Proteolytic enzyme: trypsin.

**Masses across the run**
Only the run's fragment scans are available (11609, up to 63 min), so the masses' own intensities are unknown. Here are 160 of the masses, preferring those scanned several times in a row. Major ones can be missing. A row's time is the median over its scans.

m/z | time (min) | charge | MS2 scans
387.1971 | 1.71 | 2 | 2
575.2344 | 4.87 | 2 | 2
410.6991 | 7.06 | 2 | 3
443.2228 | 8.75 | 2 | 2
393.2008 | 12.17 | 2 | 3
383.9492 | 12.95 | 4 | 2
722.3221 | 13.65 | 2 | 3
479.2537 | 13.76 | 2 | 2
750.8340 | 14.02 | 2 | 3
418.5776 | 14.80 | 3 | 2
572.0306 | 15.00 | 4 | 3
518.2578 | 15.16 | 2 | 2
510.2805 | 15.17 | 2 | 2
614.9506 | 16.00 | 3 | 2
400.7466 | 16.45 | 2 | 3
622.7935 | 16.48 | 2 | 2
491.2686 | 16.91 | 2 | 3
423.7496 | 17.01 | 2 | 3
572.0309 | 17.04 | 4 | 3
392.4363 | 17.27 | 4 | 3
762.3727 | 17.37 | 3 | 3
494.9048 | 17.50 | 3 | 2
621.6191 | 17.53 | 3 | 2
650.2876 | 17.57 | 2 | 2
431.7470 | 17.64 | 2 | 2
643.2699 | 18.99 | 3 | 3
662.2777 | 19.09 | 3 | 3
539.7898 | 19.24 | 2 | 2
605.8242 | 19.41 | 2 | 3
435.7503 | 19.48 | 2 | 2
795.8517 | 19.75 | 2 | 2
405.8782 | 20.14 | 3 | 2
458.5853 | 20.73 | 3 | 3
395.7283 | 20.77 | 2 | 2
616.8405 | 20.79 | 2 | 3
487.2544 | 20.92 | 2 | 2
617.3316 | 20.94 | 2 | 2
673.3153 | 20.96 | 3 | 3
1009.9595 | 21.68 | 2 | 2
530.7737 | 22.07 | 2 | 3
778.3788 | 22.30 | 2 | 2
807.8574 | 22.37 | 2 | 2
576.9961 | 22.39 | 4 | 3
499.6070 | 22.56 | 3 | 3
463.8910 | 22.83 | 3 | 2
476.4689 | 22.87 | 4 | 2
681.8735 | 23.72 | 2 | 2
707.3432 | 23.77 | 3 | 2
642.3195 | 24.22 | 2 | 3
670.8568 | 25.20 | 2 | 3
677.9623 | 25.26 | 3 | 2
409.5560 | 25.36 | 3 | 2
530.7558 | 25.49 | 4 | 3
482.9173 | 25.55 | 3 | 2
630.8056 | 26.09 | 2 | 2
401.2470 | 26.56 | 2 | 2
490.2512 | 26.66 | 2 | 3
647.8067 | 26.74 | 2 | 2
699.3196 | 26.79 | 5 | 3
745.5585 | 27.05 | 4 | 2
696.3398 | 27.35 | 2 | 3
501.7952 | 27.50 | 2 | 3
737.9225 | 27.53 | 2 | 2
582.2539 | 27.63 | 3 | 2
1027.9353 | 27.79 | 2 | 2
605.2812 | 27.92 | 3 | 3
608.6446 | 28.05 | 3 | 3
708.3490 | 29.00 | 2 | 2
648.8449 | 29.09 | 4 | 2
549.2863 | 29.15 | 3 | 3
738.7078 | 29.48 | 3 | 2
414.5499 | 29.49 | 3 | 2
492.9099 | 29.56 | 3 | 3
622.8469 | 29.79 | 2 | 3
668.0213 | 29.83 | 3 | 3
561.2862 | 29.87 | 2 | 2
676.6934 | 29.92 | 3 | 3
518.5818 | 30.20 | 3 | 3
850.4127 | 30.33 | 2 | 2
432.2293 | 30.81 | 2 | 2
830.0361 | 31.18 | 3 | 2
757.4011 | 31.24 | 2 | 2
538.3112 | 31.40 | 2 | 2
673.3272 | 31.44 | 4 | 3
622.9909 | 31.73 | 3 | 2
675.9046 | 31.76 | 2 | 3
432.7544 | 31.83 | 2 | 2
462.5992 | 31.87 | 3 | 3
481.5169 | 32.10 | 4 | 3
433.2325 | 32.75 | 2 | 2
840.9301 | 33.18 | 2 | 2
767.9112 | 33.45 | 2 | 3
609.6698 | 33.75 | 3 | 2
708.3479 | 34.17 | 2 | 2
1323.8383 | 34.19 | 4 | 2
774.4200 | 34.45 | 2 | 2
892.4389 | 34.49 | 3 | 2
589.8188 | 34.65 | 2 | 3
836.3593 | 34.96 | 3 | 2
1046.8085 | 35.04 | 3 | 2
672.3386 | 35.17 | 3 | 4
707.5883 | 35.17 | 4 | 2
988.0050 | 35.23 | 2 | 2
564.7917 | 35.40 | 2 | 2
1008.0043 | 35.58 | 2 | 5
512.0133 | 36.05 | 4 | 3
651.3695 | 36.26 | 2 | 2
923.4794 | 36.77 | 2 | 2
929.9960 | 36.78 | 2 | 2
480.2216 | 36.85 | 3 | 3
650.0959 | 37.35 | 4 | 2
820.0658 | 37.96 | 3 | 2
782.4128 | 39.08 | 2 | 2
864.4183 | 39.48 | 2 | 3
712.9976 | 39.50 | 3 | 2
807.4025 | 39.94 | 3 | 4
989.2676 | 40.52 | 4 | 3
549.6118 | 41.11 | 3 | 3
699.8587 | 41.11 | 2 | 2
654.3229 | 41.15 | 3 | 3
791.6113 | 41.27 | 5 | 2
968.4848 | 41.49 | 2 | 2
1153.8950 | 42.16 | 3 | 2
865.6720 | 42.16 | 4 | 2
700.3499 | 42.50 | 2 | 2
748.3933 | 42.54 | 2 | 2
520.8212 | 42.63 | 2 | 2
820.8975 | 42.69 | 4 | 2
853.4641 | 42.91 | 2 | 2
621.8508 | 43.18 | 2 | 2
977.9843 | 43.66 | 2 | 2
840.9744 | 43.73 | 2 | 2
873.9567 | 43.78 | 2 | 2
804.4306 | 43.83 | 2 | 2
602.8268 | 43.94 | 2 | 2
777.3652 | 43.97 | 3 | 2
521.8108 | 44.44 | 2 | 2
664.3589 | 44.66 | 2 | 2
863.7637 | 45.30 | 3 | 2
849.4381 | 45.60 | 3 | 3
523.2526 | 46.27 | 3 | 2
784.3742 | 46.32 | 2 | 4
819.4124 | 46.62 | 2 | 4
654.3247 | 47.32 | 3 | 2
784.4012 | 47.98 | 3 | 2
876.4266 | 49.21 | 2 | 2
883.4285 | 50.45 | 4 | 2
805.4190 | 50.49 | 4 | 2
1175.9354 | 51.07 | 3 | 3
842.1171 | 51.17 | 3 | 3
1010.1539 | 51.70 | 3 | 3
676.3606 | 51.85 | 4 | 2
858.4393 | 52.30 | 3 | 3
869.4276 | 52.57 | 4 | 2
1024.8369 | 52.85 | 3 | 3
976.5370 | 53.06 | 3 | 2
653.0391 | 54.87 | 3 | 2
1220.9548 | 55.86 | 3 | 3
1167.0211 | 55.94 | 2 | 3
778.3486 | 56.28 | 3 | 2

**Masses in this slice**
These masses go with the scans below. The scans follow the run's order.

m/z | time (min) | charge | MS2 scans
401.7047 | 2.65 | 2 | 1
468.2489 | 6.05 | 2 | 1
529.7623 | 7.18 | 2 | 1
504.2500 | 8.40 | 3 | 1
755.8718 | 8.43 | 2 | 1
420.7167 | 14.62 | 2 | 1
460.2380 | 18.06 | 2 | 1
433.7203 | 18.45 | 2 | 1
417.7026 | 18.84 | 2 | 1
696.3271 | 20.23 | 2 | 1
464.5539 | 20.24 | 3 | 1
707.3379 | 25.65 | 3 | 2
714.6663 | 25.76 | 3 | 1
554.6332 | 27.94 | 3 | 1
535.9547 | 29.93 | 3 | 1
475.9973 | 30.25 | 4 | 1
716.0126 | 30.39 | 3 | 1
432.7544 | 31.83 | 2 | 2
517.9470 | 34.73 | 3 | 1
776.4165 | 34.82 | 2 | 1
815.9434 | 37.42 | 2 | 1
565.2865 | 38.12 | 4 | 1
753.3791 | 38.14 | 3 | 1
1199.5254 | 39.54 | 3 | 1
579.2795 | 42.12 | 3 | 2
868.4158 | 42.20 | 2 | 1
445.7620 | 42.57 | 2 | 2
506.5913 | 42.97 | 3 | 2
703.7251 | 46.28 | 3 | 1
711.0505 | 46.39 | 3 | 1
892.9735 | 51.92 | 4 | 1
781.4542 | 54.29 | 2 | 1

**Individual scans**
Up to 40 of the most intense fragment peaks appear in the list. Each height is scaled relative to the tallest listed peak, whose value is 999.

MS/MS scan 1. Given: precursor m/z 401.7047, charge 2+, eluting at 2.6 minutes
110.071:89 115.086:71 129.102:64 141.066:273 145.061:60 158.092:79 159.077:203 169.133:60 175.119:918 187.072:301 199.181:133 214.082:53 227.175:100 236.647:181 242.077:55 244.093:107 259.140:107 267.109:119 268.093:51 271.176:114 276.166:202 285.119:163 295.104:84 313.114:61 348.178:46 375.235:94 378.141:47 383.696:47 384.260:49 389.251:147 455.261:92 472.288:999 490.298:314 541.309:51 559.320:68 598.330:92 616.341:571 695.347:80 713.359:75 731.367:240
Peak assignments:
175.119  y(1) +R
276.166  y(2) +T
375.235  y(3) +V
472.288  y(4) +P
236.647  y(4)++
559.320  y(5) +S
616.341  y(6) +G
731.367  y(7) +D
187.072  b(2) +AD
244.093  b(3) +G
158.092  y(1)-NH3
259.140  y(2)-NH3
455.261  y(4)-NH3
541.309  y(5)-H2O
598.330  y(6)-H2O
713.359  y(7)-H2O
313.114  b(4)-H2O
159.077  a(2)
145.061  internal GS
Best candidate: ADGSPVTR 99%

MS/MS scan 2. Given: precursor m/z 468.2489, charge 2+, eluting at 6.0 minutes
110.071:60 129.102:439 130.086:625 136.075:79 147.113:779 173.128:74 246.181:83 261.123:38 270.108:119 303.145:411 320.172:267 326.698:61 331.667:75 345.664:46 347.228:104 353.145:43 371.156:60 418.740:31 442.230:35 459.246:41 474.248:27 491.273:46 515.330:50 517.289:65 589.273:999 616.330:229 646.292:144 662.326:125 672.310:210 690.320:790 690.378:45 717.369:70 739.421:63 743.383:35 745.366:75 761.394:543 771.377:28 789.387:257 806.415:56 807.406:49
Peak assignments:
147.113  y(1) +K
246.181  y(2) +V
347.228  y(3) +T
616.330  y(6) +PGD
320.172  b(2) +YR
474.248  b(4) +PG
589.273  b(5) +D
690.320  b(6) +T
345.664  b(6)++
789.387  b(7) +V
129.102  y(1)-H2O
130.086  y(1)-NH3
303.145  b(2)-NH3
672.310  b(6)-H2O
771.377  b(7)-H2O
662.326  a(6)
761.394  a(7)
459.246  precursor-H2O++
270.108  internal PGD
371.156  internal PGDT
136.075  imm Y
Best candidate: YRPGDTVK 99%

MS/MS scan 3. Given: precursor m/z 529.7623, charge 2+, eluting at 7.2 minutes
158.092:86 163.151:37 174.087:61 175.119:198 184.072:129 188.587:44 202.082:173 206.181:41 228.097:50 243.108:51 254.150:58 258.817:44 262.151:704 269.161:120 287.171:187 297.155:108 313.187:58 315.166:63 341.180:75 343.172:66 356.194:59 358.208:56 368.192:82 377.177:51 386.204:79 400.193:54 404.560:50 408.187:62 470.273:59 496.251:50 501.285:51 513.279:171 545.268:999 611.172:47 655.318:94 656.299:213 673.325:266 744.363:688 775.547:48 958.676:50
Peak assignments:
175.119  y(1) +R
262.151  y(2) +S
377.177  y(3) +D
545.268  y(5) +PA
673.325  y(6) +Q
744.363  y(7) +A
202.082  b(3) +GGS
315.166  b(4) +L
386.204  b(5) +A
158.092  y(1)-NH3
655.318  y(6)-H2O
656.299  y(6)-NH3
184.072  b(3)-H2O
297.155  b(4)-H2O
368.192  b(5)-H2O
496.251  b(6)-H2O
174.087  a(3)
287.171  a(4)
358.208  a(5)
313.187  internal LAQ
Best candidate: GGSLAQPADSR 99%

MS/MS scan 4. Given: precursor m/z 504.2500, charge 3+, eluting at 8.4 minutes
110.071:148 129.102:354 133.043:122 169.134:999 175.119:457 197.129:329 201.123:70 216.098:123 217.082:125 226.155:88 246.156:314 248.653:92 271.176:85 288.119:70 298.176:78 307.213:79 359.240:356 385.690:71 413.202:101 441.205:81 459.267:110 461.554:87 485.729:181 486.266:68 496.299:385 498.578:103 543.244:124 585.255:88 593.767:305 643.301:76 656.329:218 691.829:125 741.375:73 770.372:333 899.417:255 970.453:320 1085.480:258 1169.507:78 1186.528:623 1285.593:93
Peak assignments:
175.119  y(1) +R
246.156  y(2) +A
359.240  y(3) +L
496.299  y(4) +H
248.653  y(4)++
656.329  y(5) +C(+57.02)
770.372  y(6) +N
385.690  y(6)++
899.417  y(7) +E
970.453  y(8) +A
485.729  y(8)++
1085.480  y(9) +D
543.244  y(9)++
1186.528  y(10) +T
593.767  y(10)++
1285.593  y(11) +V
643.301  y(11)++
691.829  y(12)++ +P
461.554  y(12)+++
226.155  b(2) +KP
741.375  b(7)
441.205  y(7)-H2O++
1169.507  y(10)-NH3
585.255  y(10)-NH3++
307.213  b(3)-H2O
498.578  precursor-NH3+++
169.134  internal PV-CO
197.129  internal PV
201.123  internal VT
217.082  internal TD
288.119  internal TDA
298.176  internal PVT
413.202  internal PVTD
110.071  imm H
133.043  imm C(cam)
Best candidate: KPVTDAENC(+57.02)HLAR 90%

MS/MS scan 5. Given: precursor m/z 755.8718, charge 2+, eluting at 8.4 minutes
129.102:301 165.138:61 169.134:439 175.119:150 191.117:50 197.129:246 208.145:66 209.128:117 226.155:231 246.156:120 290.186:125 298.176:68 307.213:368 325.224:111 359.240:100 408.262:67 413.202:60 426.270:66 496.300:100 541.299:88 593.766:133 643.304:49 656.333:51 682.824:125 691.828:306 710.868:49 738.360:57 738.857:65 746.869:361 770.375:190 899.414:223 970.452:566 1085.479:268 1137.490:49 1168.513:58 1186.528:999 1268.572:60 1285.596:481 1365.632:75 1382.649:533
Same neutral mass as scan 4, at another charge and at about the same time. Recurring here: scan 4's y(7), y(8), y(9), y(10), y(10)++, y(11), y(11)++ and y(12)++.
Peak assignments:
175.119  y(1) +R
246.156  y(2) +A
359.240  y(3) +L
496.300  y(4) +H
656.333  y(5) +C(+57.02)
770.375  y(6) +N
899.414  y(7) +E
970.452  y(8) +A
1085.479  y(9) +D
1186.528  y(10) +T
593.766  y(10)++
1285.596  y(11) +V
643.304  y(11)++
1382.649  y(12) +P
691.828  y(12)++
226.155  b(2) +KP
325.224  b(3) +V
426.270  b(4) +T
541.299  b(5) +D
1168.513  y(10)-H2O
1268.572  y(11)-NH3
1365.632  y(12)-NH3
682.824  y(12)-H2O++
208.145  b(2)-H2O
209.128  b(2)-NH3
307.213  b(3)-H2O
408.262  b(4)-H2O
746.869  precursor-H2O++
169.134  internal PV-CO
197.129  internal PV
298.176  internal PVT
413.202  internal PVTD
Best candidate: KPVTDAENC(+57.02)HLAR 99%

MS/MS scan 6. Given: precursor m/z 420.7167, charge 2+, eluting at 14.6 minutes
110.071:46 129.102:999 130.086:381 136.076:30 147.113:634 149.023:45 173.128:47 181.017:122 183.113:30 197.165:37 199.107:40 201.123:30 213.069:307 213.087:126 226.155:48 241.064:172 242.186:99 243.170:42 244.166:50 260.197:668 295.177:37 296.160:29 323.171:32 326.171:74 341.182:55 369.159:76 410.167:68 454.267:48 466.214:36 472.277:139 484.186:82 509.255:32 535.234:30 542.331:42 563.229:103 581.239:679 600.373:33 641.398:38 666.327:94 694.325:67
Peak assignments:
147.113  y(1) +K
260.197  y(2) +L
472.277  y(4) +PD
600.373  y(5) +K
241.064  b(2) +C(+39.99)P
369.159  b(3) +K
466.214  b(4) +P
581.239  b(5) +D
694.325  b(6) +L
129.102  y(1)-H2O
130.086  y(1)-NH3
242.186  y(2)-H2O
243.170  y(2)-NH3
454.267  y(4)-H2O
563.229  b(5)-H2O
213.069  a(2)
666.327  a(6)
213.087  internal PD
226.155  internal PK
326.171  internal PDL
341.182  internal KPD
Best candidate: C(+39.99)PKPDLK 75%

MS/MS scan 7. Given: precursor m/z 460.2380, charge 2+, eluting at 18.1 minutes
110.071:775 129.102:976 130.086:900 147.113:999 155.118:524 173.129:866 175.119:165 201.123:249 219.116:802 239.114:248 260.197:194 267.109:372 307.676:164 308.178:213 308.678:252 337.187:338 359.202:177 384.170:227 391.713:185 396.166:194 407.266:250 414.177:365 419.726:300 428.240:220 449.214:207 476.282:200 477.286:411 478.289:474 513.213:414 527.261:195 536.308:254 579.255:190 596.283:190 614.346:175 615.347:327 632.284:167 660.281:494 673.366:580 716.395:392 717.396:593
Peak assignments:
147.113  y(1) +K
260.197  y(2) +I
407.266  y(3) +F
536.308  y(4) +E
673.366  y(5) +H
337.187  y(5)++
384.170  b(3) +M(+15.99)VH
513.213  b(4) +E
660.281  b(5) +F
129.102  y(1)-H2O
130.086  y(1)-NH3
449.214  b(4)-CH4SO
596.283  b(5)-CH4SO
219.116  a(2)
632.284  a(5)
428.240  precursor-CH4SO++
239.114  internal HE-CO
267.109  internal HE
396.166  internal HEF-H2O
414.177  internal HEF
527.261  internal HEFI
110.071  imm H
Best candidate: M(+15.99)VHEFIK 99%

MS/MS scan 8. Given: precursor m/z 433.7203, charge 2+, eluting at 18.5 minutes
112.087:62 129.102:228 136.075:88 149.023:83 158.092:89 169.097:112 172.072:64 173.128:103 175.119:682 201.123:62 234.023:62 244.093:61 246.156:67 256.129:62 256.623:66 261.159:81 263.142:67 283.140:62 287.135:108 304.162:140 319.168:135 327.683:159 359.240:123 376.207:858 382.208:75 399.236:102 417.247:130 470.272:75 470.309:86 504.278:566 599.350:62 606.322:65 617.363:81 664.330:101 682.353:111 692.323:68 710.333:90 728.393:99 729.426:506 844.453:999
Peak assignments:
175.119  y(1) +R
246.156  y(2) +A
359.240  y(3) +L
376.207  y(7)++
244.093  b(3) +DGA
692.323  b(7)
158.092  y(1)-NH3
606.322  y(5)-NH3
664.330  a(7)
112.087  imm R-NH3
Best candidate: DGALELAR, carrying a sodium ion in place of a proton (+21.982 Da) at an undetermined site 90%

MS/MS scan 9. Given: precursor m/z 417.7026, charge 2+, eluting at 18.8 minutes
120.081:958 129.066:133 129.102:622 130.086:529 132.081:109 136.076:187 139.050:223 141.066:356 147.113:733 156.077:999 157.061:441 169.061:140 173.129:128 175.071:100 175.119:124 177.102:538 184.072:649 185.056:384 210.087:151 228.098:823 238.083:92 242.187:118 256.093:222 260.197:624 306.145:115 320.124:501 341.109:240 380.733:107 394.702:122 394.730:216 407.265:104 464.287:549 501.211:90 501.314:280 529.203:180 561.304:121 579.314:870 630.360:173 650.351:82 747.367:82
Peak assignments:
147.113  y(1) +K
260.197  y(2) +L
407.265  y(3) +F
464.287  y(4) +G
579.314  y(5) +D
650.351  y(6) +A
185.056  b(2) +DS(-18.01)
256.093  b(3) +A
129.102  y(1)-H2O
130.086  y(1)-NH3
242.187  y(2)-H2O
561.304  y(5)-H2O
238.083  b(3)-H2O
157.061  a(2)
228.098  a(3)
141.066  internal S(-18.01)A
320.124  internal DGF
120.081  imm F
Best candidate: DS(-18.01)ADGFLK 60% / D(-18.01)SADGFLK 30%

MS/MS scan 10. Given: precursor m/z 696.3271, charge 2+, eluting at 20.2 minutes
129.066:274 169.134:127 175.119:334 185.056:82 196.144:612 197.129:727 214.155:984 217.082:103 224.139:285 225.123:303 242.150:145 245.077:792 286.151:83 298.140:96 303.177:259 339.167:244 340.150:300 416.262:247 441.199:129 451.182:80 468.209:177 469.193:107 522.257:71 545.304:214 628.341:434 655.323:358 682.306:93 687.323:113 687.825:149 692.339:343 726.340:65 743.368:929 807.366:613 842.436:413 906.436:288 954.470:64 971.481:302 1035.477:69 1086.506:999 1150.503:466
Peak assignments:
175.119  y(1) +R
303.177  y(2) +Q
416.262  y(3) +L
545.304  y(4) +E
692.339  y(5) +M(+15.99)
807.366  y(6) +D
906.436  y(7) +V
1035.477  y(8) +E
1150.503  y(9) +D
242.150  b(2) +QI
286.151  y(2)-NH3
628.341  y(5)-CH4SO
743.368  y(6)-CH4SO
842.436  y(7)-CH4SO
971.481  y(8)-CH4SO
1086.506  y(9)-CH4SO
224.139  b(2)-H2O
225.123  b(2)-NH3
339.167  b(3)-H2O
340.150  b(3)-NH3
468.209  b(4)-H2O
469.193  b(4)-NH3
682.306  b(6)-H2O
214.155  a(2)
687.323  precursor-H2O++
217.082  internal DE-CO
245.077  internal DE
687.825  precursor-H2O++ isotope
Best candidate: QIDEVDM(+15.99)ELQR 99%

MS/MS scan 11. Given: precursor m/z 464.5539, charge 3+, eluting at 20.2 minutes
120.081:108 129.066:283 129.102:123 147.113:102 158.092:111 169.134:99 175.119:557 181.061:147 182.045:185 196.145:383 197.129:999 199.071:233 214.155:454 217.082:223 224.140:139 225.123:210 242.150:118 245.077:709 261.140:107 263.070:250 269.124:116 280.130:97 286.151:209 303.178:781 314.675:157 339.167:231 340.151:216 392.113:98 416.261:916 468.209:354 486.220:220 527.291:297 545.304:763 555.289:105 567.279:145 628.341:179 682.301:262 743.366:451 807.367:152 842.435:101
Same neutral mass as scan 10, in a different charge state and at about the same time. Recurring here: scan 10's b(2), y(1), y(2), y(3), y(4) and y(6).
Peak assignments:
175.119  y(1) +R
303.178  y(2) +Q
416.261  y(3) +L
545.304  y(4) +E
807.367  y(6) +DM(+15.99)
242.150  b(2) +QI
486.220  b(4) +DE
158.092  y(1)-NH3
286.151  y(2)-NH3
527.291  y(4)-H2O
628.341  y(5)-CH4SO
743.366  y(6)-CH4SO
842.435  y(7)-CH4SO
224.140  b(2)-H2O
225.123  b(2)-NH3
339.167  b(3)-H2O
340.151  b(3)-NH3
468.209  b(4)-H2O
567.279  b(5)-H2O
682.301  b(6)-H2O
214.155  a(2)
217.082  internal DE-CO
245.077  internal DE
263.070  internal DM(+15.99)
392.113  internal DM(+15.99)E
Best candidate: QIDEVDM(+15.99)ELQR 99%

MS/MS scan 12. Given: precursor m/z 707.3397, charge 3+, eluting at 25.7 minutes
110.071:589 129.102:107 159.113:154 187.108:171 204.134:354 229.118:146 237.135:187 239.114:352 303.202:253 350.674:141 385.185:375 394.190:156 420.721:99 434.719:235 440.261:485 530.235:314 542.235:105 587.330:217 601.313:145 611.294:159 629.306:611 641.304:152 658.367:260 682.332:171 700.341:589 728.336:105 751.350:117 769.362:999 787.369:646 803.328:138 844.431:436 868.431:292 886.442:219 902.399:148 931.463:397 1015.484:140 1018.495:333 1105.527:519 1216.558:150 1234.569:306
Peak assignments:
204.134  y(2) +GK
303.202  y(3) +V
440.261  y(4) +H
587.330  y(5) +F
658.367  y(6) +A
844.431  y(8) +GE
931.463  y(9) +S
1018.495  y(10) +S
1105.527  y(11) +S
1234.569  y(12) +E
239.114  b(2) +HT
530.235  b(5) +FSG
629.306  b(6) +V
700.341  b(7) +A
350.674  b(7)++
787.369  b(8) +S
394.190  b(8)++
886.442  b(9) +V
1015.484  b(10) +E
129.102  y(1)-H2O
187.108  y(2)-NH3
1216.558  y(12)-H2O
611.294  b(6)-H2O
682.332  b(7)-H2O
769.362  b(8)-H2O
385.185  b(8)-H2O++
868.431  b(9)-H2O
434.719  b(9)-H2O++
601.313  a(6)
229.118  internal VE
237.135  internal HV
110.071  imm H
Best candidate: HTFSGVASVESSSGEAFHVGK 99%

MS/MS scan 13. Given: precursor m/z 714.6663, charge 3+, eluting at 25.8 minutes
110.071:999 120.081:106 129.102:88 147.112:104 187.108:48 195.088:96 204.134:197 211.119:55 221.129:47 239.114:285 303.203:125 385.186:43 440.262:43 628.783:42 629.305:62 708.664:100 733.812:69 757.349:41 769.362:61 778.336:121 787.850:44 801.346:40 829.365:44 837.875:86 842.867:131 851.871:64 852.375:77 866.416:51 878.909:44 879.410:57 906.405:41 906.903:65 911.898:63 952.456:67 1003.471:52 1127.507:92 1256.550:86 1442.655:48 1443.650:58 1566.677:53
Against scan 12, this peptide measures about 21.98 Da heavier. The peaks in common include that scan's b(2), b(6), y(2), y(3) and y(4). Moved by the same mass: scan 12's y(8) to 866.416, y(11) to 1127.507, y(12) to 1256.550.
Peak assignments:
147.112  y(1) +K
204.134  y(2) +G
303.203  y(3) +V
440.262  y(4) +H
866.416  y(8)
1127.507  y(11) +SSS
1256.550  y(12) +E
628.783  y(12)++
1442.655  y(14) +SV
757.349  y(15)++ +A
878.909  y(18)++ +SGV
239.114  b(2) +HT
629.305  b(6)
778.336  b(16)++
851.871  b(17)++ +F
129.102  y(1)-H2O
187.108  y(2)-NH3
769.362  b(8)-H2O
385.186  b(8)-H2O++
733.812  b(15)-H2O++
842.867  b(17)-H2O++
211.119  a(2)
708.664  precursor-H2O+++
110.071  imm H
120.081  imm F
852.375  b(17)++ isotope
879.410  y(18)++ isotope
1443.650  y(14) isotope
Best candidate: HTFSGVASVESSSGEAFHVGK with a sodium ion in place of a proton (+21.982 Da) (unlocalised) 90%

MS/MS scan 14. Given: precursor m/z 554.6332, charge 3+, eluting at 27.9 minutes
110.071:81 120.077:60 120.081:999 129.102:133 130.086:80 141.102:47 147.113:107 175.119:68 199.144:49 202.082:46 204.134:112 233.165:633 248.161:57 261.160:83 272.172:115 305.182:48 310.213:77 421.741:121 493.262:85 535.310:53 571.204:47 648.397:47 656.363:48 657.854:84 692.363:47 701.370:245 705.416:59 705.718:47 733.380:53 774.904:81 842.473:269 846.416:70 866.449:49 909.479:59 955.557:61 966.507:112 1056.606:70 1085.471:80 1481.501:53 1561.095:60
Peak assignments:
147.113  y(1) +K
248.161  y(2) +T
535.310  y(5) +VST
648.397  y(6) +L
842.473  y(7) +H(+57.02)
421.741  y(7)++
955.557  y(8) +L
1056.606  y(9) +T
657.854  y(12)++ +GSN
701.370  y(13)++ +S
774.904  y(14)++ +F
261.160  b(2) +LF
129.102  y(1)-H2O
130.086  y(1)-NH3
692.363  y(13)-H2O++
233.165  a(2)
202.082  internal SN
110.071  imm H
120.081  imm F
Best candidate: LFSGSNTLH(+57.02)LVSTTK 65%

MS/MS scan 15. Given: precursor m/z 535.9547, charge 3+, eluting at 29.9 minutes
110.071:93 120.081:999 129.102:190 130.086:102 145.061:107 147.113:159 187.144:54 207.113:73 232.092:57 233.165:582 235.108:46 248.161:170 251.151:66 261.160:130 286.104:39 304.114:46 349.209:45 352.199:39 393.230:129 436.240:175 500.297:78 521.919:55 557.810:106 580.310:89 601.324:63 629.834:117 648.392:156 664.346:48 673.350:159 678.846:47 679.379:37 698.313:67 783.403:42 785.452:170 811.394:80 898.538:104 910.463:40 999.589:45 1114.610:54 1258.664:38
Peak assignments:
147.113  y(1) +K
248.161  y(2) +T
349.209  y(3) +T
436.240  y(4) +S
648.392  y(6) +LV
785.452  y(7) +H
393.230  y(7)++
898.538  y(8) +L
999.589  y(9) +T
500.297  y(9)++
1114.610  y(10) +N(+0.98)
557.810  y(10)++
601.324  y(11)++ +S
1258.664  y(12) +G
629.834  y(12)++
673.350  y(13)++ +S
261.160  b(2) +LF
129.102  y(1)-H2O
130.086  y(1)-NH3
664.346  y(13)-H2O++
233.165  a(2)
145.061  internal SG
207.113  internal FS-CO
232.092  internal SGS
235.108  internal FS
251.151  internal LH
286.104  internal SN(+0.98)T-H2O
304.114  internal SN(+0.98)T
352.199  internal TLH
110.071  imm H
120.081  imm F
Best candidate: LFSGSN(+0.98)TLHLVSTTK 99%

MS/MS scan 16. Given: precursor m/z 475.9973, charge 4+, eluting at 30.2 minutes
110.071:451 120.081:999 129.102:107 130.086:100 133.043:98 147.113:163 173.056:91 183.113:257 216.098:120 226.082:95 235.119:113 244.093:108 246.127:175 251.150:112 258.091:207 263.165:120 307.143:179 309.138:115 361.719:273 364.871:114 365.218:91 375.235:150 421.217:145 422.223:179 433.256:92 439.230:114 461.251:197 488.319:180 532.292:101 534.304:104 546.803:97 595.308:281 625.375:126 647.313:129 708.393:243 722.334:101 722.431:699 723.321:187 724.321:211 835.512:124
Peak assignments:
375.235  y(3) +LSR
488.319  y(4) +L
625.375  y(5) +H
722.431  y(6) +P
361.719  y(6)++
835.512  y(7) +L
546.803  y(9)++ +PC(+57.02)
364.871  y(9)+++
461.251  b(4)-H2O
532.292  b(5)-H2O
647.313  b(6)-H2O
110.071  imm H
133.043  imm C(cam)
Best candidate: EVLHADSGPC(+57.02)LPHLLSR 90%

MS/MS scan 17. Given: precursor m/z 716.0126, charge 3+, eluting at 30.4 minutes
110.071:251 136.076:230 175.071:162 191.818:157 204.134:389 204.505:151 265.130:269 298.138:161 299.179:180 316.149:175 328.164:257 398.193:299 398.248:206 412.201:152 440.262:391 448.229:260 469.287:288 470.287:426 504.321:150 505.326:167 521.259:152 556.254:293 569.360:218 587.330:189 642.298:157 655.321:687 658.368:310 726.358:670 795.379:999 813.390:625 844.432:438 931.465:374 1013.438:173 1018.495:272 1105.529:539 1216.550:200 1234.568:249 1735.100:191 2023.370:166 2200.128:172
Against scan 12, the neutral mass is about 26.02 Da heavier. Shared peaks include that scan's y(4), y(5), y(6), y(8), y(9), y(10), y(11) and y(12). Shifted by that mass: that scan's b(2) to 265.130, b(5) to 556.254, b(6) to 655.321, b(7) to 726.358, b(8) to 813.390.
Peak assignments:
204.134  y(2) +GK
440.262  y(4) +HV
587.330  y(5) +F
658.368  y(6) +A
844.432  y(8) +GE
931.465  y(9) +S
1018.495  y(10) +S
1105.529  y(11) +S
1234.568  y(12) +E
265.130  b(2) +(+26.02)-HT
412.201  b(3) +F
556.254  b(5) +SG
655.321  b(6) +V
328.164  b(6)++
726.358  b(7) +A
813.390  b(8) +S
521.259  b(10)++ +VE
1216.550  y(12)-H2O
795.379  b(8)-H2O
398.193  b(8)-H2O++
175.071  internal SS
298.138  internal SVE-H2O
316.149  internal SVE
110.071  imm H
Best candidate: (+26.02)-HTFSGVASVESSSGEAFHVGK 85%

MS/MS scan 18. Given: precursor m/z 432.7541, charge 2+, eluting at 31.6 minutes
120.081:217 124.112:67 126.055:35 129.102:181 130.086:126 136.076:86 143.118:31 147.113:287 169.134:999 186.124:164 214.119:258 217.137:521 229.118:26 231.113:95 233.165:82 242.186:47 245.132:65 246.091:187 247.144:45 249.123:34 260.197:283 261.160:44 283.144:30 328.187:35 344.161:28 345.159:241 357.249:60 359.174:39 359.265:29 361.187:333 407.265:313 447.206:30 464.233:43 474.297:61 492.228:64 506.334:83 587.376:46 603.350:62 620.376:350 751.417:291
Peak assignments:
147.113  y(1) +K
260.197  y(2) +L
407.265  y(3) +F
506.334  y(4) +V
620.376  y(5) +N
751.417  y(6) +M
245.132  b(2) +LM
359.174  b(3) +N
129.102  y(1)-H2O
130.086  y(1)-NH3
242.186  y(2)-H2O
603.350  y(5)-NH3
217.137  a(2)
186.124  internal NV-CO
214.119  internal NV
233.165  internal FL-CO
246.091  internal MN
247.144  internal VF
261.160  internal FL
345.159  internal MNV
361.187  internal NVF
492.228  internal MNVF
120.081  imm F
Best candidate: LMNVFLK 99%

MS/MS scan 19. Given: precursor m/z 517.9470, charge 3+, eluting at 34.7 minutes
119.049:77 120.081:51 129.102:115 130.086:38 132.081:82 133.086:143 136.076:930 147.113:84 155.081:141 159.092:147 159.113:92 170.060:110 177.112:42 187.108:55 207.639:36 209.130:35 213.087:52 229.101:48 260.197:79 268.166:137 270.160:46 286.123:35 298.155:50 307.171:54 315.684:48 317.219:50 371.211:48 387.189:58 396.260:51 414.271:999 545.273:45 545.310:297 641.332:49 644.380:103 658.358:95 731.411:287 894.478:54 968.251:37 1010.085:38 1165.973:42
Peak assignments:
147.113  y(1) +K
260.197  y(2) +L
317.219  y(3) +G
159.113  y(3)++
414.271  y(4) +P
207.639  y(4)++
545.310  y(5) +M
644.380  y(6) +V
731.411  y(7) +S
894.478  y(8) +Y
545.273  b(4)
658.358  b(5) +L
129.102  y(1)-H2O
130.086  y(1)-NH3
396.260  y(4)-H2O
298.155  b(2)-NH3
641.332  b(5)-NH3
155.081  internal PG
187.108  internal SV
229.101  internal MP
268.166  internal PGL
286.123  internal MPG
136.076  imm Y
159.092  imm W
Best candidate: WKETLYSVMPGLK 99%

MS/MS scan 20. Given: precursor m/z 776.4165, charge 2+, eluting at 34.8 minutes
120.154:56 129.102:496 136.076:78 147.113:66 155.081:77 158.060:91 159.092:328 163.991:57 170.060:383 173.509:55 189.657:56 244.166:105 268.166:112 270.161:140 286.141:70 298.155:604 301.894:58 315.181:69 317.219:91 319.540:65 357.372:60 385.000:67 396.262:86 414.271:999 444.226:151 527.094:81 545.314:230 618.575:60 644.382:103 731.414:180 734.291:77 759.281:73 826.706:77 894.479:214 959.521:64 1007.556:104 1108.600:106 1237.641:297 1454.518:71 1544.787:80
The same neutral mass as scan 19, at another charge and at about the same time. Shared peaks include that scan's y(1), y(3), y(4), y(5), y(6), y(7) and y(8).
Peak assignments:
147.113  y(1) +K
317.219  y(3) +GL
414.271  y(4) +P
545.314  y(5) +M
644.382  y(6) +V
731.414  y(7) +S
894.479  y(8) +Y
1007.556  y(9) +L
1108.600  y(10) +T
1237.641  y(11) +E
315.181  b(2) +WK
444.226  b(3) +E
129.102  y(1)-H2O
396.262  y(4)-H2O
298.155  b(2)-NH3
155.081  internal PG
268.166  internal PGL
136.076  imm Y
159.092  imm W
Best candidate: WKETLYSVMPGLK 99%

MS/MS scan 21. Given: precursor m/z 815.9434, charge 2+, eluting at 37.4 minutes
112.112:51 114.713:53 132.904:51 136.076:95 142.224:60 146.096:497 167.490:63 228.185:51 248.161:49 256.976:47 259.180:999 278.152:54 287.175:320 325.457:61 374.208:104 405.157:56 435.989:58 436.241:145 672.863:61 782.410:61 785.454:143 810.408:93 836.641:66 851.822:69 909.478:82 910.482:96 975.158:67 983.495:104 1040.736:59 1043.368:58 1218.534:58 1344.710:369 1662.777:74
Peak assignments:
248.161  y(2) +TK
436.241  y(4) +ST
785.454  y(7) +HLV
1344.710  y(13)
672.863  y(13)++
287.175  b(2) +(+26.02)-LF
374.208  b(3) +S
983.495  b(9)
112.112  a(1)
259.180  a(2)
Best candidate: (+26.02)-LFSGSNTLHLVSTTK 30%

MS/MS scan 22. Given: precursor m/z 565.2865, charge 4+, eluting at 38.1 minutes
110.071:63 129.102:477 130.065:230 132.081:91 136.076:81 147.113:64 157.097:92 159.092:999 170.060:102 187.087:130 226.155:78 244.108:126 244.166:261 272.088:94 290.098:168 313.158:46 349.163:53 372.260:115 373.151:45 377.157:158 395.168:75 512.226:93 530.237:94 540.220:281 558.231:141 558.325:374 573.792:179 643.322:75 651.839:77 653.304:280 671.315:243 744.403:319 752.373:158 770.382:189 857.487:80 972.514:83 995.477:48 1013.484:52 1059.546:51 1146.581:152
Peak assignments:
147.113  y(1) +K
244.166  y(2) +P
372.260  y(3) +K
558.325  y(5) +GE
744.403  y(6) +W
857.487  y(7) +L
972.514  y(8) +D
1059.546  y(9) +S
1146.581  y(10) +S
573.792  y(10)++
651.839  y(12)++ +GV
395.168  b(4)
558.231  b(5) +Y
671.315  b(6) +L
770.382  b(7) +V
1013.484  b(9) +WG
129.102  y(1)-H2O
226.155  y(2)-H2O
643.322  y(12)-NH3++
377.157  b(4)-H2O
540.220  b(5)-H2O
653.304  b(6)-H2O
752.373  b(7)-H2O
995.477  b(9)-H2O
530.237  a(5)
157.097  internal GV
244.108  internal WG
272.088  internal SSD-H2O
290.098  internal SSD
373.151  internal WGE
110.071  imm H
136.076  imm Y
159.092  imm W
Best candidate: EGAHYLVWGVSSDLWGEKPK 99%

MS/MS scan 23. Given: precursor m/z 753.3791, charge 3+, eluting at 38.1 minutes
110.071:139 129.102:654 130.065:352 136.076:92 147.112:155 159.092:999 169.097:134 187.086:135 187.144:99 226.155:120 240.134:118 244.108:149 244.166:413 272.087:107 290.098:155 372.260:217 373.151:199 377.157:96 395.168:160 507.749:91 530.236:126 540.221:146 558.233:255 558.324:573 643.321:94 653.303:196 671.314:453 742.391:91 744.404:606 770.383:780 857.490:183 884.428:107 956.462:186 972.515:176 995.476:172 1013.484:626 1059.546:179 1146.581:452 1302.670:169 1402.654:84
The same neutral mass as scan 22, at another charge and at about the same time. Recurring here: scan 22's y(2), y(3), y(5), y(6), y(7), y(8), y(9) and y(10).
Peak assignments:
147.112  y(1) +K
244.166  y(2) +P
372.260  y(3) +K
558.324  y(5) +GE
744.404  y(6) +W
857.490  y(7) +L
972.515  y(8) +D
1059.546  y(9) +S
1146.581  y(10) +S
1302.670  y(12) +GV
395.168  b(4)
558.233  b(5) +Y
671.314  b(6) +L
770.383  b(7) +V
956.462  b(8) +W
1013.484  b(9) +G
129.102  y(1)-H2O
226.155  y(2)-H2O
643.321  y(12)-NH3++
377.157  b(4)-H2O
540.221  b(5)-H2O
653.303  b(6)-H2O
995.476  b(9)-H2O
530.236  a(5)
742.391  a(7)
244.108  internal WG
272.087  internal SSD-H2O
290.098  internal SSD
373.151  internal WGE
110.071  imm H
136.076  imm Y
159.092  imm W
Best candidate: EGAHYLVWGVSSDLWGEKPK 99%

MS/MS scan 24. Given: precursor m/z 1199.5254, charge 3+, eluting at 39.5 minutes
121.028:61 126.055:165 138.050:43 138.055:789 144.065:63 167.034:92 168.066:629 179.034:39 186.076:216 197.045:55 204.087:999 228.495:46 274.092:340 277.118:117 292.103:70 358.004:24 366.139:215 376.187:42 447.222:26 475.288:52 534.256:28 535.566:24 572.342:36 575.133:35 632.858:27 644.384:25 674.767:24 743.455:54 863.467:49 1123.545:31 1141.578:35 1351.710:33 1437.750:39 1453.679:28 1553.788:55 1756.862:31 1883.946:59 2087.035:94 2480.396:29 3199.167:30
Peak assignments:
475.288  y(5)
863.467  y(8) +TTW
1437.750  y(13)
277.118  b(2) +FE
376.187  b(3) +V
447.222  b(4) +A
534.256  b(5) +S
1123.545  y(10)-NH3
138.055  oxonium HexNAc fragment
144.065  oxonium HexNAc fragment
168.066  oxonium HexNAc-2H2O
186.076  oxonium HexNAc-H2O
204.087  oxonium HexNAc
274.092  oxonium NeuAc-H2O
292.103  oxonium NeuAc
366.139  oxonium HexHexNAc
1883.946  Y0
2087.035  Y1
Best candidate: FEVASPLYN(+1710.60)TTWSAGLK isolated at M+2 90%

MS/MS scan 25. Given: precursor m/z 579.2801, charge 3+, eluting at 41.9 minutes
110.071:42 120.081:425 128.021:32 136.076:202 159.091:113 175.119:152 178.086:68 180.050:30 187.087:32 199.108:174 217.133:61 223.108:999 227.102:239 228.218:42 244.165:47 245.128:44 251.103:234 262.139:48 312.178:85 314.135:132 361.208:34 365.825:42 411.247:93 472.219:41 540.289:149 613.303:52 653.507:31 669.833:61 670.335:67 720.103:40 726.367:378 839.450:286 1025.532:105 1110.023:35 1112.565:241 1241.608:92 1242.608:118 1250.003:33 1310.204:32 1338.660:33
Peak assignments:
175.119  y(1) +R
312.178  y(2) +H
411.247  y(3) +V
540.289  y(4) +E
726.367  y(5) +W
839.450  y(6) +L
1025.532  y(7) +W
1112.565  y(8) +S
1241.608  y(9) +E
1338.660  y(10) +P
669.833  y(10)++
251.103  b(2) +SY
223.108  a(2)
199.108  internal PE-CO
217.133  internal FP-CO
227.102  internal PE
245.128  internal FP
314.135  internal PES
110.071  imm H
120.081  imm F
136.076  imm Y
159.091  imm W
670.335  y(10)++ isotope
1242.608  y(9) isotope
Best candidate: SYFPESWLWEVHR 99%

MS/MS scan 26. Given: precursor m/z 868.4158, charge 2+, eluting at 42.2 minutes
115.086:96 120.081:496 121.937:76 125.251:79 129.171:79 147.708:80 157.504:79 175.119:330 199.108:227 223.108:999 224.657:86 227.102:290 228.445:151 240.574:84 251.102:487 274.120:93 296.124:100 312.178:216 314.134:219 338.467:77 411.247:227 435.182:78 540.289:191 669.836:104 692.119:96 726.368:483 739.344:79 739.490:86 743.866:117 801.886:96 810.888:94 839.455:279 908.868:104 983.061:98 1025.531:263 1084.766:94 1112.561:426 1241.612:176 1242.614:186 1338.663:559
Same neutral mass as scan 25, at another charge and at about the same time. The peaks in common include scan 25's y(4), y(5), y(6), y(7), y(8), y(9), y(10) and y(10)++.
Peak assignments:
175.119  y(1) +R
312.178  y(2) +H
411.247  y(3) +V
540.289  y(4) +E
726.368  y(5) +W
839.455  y(6) +L
1025.531  y(7) +W
1112.561  y(8) +S
1241.612  y(9) +E
1338.663  y(10) +P
669.836  y(10)++
251.102  b(2) +SY
223.108  a(2)
199.108  internal PE-CO
227.102  internal PE
274.120  internal SW
296.124  internal PES-H2O
314.134  internal PES
120.081  imm F
1242.614  y(9) isotope
Best candidate: SYFPESWLWEVHR 99%

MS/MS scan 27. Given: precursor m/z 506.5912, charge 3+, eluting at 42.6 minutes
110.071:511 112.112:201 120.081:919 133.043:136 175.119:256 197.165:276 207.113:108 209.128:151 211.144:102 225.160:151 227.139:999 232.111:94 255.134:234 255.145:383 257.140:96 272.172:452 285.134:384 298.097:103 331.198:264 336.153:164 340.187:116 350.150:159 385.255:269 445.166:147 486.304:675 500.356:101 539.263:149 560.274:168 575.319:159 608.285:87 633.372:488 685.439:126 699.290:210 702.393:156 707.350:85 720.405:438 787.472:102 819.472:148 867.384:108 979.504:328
Peak assignments:
175.119  y(1) +R
272.172  y(2) +P
385.255  y(3) +L
486.304  y(4) +T
633.372  y(5) +F
720.405  y(6) +S
819.472  y(7) +V
979.504  y(8) +C(+57.02)
255.134  b(2) +(+26.02)-DL
539.263  b(4) +FH
699.290  b(5) +C(+57.02)
350.150  b(5)++
255.145  y(2)-NH3
702.393  y(6)-H2O
867.384  b(7)-H2O
227.139  a(2)
211.144  internal LP
257.140  internal FH-CO
285.134  internal FH
298.097  internal HC(+57.02)
336.153  internal SFT
445.166  internal FHC(+57.02)
110.071  imm H
120.081  imm F
133.043  imm C(cam)
Best candidate: (+26.02)-DLFHC(+57.02)VSFTLPR 85%

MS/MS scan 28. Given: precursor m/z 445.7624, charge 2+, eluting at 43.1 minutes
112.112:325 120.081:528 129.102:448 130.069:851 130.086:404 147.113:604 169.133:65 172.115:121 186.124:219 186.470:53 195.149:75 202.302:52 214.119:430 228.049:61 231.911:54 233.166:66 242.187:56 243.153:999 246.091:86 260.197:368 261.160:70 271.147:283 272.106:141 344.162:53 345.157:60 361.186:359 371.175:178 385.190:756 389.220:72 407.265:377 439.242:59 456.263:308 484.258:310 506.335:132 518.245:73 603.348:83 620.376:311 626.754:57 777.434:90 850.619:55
Peak assignments: -
Best candidate: unassigned

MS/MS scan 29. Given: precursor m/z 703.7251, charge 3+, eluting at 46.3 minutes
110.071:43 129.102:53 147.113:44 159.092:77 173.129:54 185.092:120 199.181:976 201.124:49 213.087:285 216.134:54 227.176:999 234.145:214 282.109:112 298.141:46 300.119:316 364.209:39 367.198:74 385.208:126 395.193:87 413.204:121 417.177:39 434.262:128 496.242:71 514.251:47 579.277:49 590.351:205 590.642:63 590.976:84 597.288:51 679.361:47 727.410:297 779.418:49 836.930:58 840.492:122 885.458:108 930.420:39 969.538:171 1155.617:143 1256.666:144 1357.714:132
Peak assignments:
147.113  y(1) +K
234.145  y(2) +S
434.262  y(4) +SL
590.351  y(6) +GV
727.410  y(7) +H
364.209  y(7)++
840.492  y(8) +I
969.538  y(9) +E
1155.617  y(10) +W
1256.666  y(11) +T
1357.714  y(12) +T
679.361  y(12)++
779.418  y(14)++ +SL
836.930  y(15)++ +D
885.458  y(16)++ +P
590.642  y(16)+++
227.176  b(2) +LL
129.102  y(1)-H2O
216.134  y(2)-H2O
199.181  a(2)
173.129  internal SL-CO
185.092  internal PD-CO
201.124  internal SL
213.087  internal PD
282.109  internal PDS-H2O
300.119  internal PDS
413.204  internal LPDS
417.177  internal TWE
514.251  internal PDSLT
110.071  imm H
159.092  imm W
590.976  y(16)+++ isotope
Best candidate: LLLPDSLTTWEIHGVSLSK 99%

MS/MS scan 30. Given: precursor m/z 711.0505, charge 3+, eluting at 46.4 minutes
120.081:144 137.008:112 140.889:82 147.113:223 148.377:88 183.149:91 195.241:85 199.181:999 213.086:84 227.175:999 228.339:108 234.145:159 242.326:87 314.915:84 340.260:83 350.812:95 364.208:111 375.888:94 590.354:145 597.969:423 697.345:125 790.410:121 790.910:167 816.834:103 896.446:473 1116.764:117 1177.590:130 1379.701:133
Relative to scan 29, the neutral mass is about 21.98 Da heavier. Shared peaks include scan 29's b(2), y(1), y(2), y(6) and y(7)++. Moved by the same mass, divided by the ion's charge: that scan's y(10) to 1177.590, y(12) to 1379.701, y(14)++ to 790.410, y(16)++ to 896.446, y(16)+++ to 597.969.
Peak assignments:
147.113  y(1) +K
234.145  y(2) +S
590.354  y(6)
364.208  y(7)++ +H
1177.590  y(10) +WE(+21.98)I
1379.701  y(12) +TT
790.410  y(14)++ +SL
896.446  y(16)++ +PD
597.969  y(16)+++
227.175  b(2) +LL
340.260  b(3) +L
790.910  b(14)-H2O++
199.181  a(2)
213.086  internal PD
Best candidate: LLLPDSLTTWEIHGVSLSK, carrying a sodium ion in place of a proton (+21.982 Da) at an undetermined site 90%

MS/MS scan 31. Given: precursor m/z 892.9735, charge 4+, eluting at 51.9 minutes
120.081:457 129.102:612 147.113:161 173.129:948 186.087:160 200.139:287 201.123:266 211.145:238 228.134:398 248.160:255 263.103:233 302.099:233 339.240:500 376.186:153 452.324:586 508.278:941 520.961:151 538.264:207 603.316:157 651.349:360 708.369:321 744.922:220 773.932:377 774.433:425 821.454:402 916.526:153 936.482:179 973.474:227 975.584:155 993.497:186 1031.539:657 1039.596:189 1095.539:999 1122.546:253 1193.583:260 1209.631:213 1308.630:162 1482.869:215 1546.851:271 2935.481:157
Peak assignments:
147.113  y(1) +K
248.160  y(2) +T
508.278  y(4) +PY
1095.539  y(9)
1546.851  y(13)
773.932  y(13)++
201.123  b(2) +SI
538.264  b(5) +EAH
651.349  b(6) +I
708.369  b(7) +G
821.454  b(8) +I
936.482  b(9) +N(+0.98)
993.497  b(10) +G
1122.546  b(11) +E
1193.583  b(12) +A
129.102  y(1)-H2O
1031.539  y(9)-CH4SO
1482.869  y(13)-CH4SO
173.129  a(2)
186.087  internal AN
200.139  internal NL-CO
211.145  internal IP
228.134  internal NL
263.103  internal DF
302.099  internal N(+0.98)GE
339.240  internal PLK
376.186  internal LDF
452.324  internal IPLK
120.081  imm F
774.433  y(13)++ isotope
Best candidate: SIEAHIGIN(+0.98)GEANLDFLNIPLKIPEM(+15.99)TLPYTK 90%

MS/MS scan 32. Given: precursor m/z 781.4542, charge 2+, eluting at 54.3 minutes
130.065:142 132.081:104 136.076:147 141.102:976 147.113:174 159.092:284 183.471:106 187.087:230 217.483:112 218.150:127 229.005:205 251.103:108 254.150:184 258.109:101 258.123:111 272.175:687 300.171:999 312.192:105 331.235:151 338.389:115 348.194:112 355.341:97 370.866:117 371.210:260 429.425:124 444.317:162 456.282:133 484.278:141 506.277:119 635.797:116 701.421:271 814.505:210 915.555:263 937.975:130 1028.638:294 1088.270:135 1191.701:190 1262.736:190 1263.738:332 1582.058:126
Peak assignments:
147.113  y(1) +K
218.150  y(2) +A
331.235  y(3) +L
444.317  y(4) +L
701.421  y(6) +QE
814.505  y(7) +I
915.555  y(8) +T
1028.638  y(9) +L
1191.701  y(10) +Y
1262.736  y(11) +A
300.171  b(2) +LW
371.210  b(3) +A
272.175  a(2)
258.109  internal QE
258.123  internal WA
348.194  internal AYL
456.282  internal LTIQ
484.278  internal IQEL
136.076  imm Y
159.092  imm W
Best candidate: LWAYLTIQELLAK 99%

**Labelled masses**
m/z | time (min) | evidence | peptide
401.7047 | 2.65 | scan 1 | ADGSPVTR
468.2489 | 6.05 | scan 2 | YRPGDTVK
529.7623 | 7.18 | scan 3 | GGSLAQPADSR
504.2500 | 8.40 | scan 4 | KPVTDAENC(+57.02)HLAR
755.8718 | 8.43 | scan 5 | KPVTDAENC(+57.02)HLAR
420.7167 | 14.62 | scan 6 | C(+39.99)PKPDLK (uncertain)
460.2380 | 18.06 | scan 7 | M(+15.99)VHEFIK
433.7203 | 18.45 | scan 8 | DGALELAR, carrying a sodium ion in place of a proton (+21.982 Da) at an undetermined site
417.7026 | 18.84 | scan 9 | DS(-18.01)ADGFLK (site uncertain)
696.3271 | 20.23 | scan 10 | QIDEVDM(+15.99)ELQR
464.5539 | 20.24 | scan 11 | QIDEVDM(+15.99)ELQR
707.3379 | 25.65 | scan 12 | HTFSGVASVESSSGEAFHVGK
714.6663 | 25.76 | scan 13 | HTFSGVASVESSSGEAFHVGK with a sodium ion in place of a proton (+21.982 Da) (unlocalised)
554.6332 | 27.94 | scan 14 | LFSGSNTLH(+57.02)LVSTTK (uncertain)
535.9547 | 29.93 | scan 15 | LFSGSN(+0.98)TLHLVSTTK
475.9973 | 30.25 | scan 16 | EVLHADSGPC(+57.02)LPHLLSR
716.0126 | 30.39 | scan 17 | (+26.02)-HTFSGVASVESSSGEAFHVGK
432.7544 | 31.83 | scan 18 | LMNVFLK
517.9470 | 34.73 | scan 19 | WKETLYSVMPGLK
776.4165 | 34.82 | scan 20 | WKETLYSVMPGLK
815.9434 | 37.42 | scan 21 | (+26.02)-LFSGSNTLHLVSTTK (only a guess)
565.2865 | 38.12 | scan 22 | EGAHYLVWGVSSDLWGEKPK
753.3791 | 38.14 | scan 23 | EGAHYLVWGVSSDLWGEKPK
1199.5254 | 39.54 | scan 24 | FEVASPLYN(+1710.60)TTWSAGLK isolated at M+2
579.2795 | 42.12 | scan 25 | SYFPESWLWEVHR
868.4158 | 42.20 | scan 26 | SYFPESWLWEVHR
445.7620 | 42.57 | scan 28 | unknown
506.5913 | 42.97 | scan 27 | (+26.02)-DLFHC(+57.02)VSFTLPR
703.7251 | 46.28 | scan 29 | LLLPDSLTTWEIHGVSLSK
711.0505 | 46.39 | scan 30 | LLLPDSLTTWEIHGVSLSK plus a sodium ion in place of a proton (+21.982 Da), site not determined
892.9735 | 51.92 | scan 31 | SIEAHIGIN(+0.98)GEANLDFLNIPLKIPEM(+15.99)TLPYTK
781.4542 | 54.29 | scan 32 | LWAYLTIQELLAK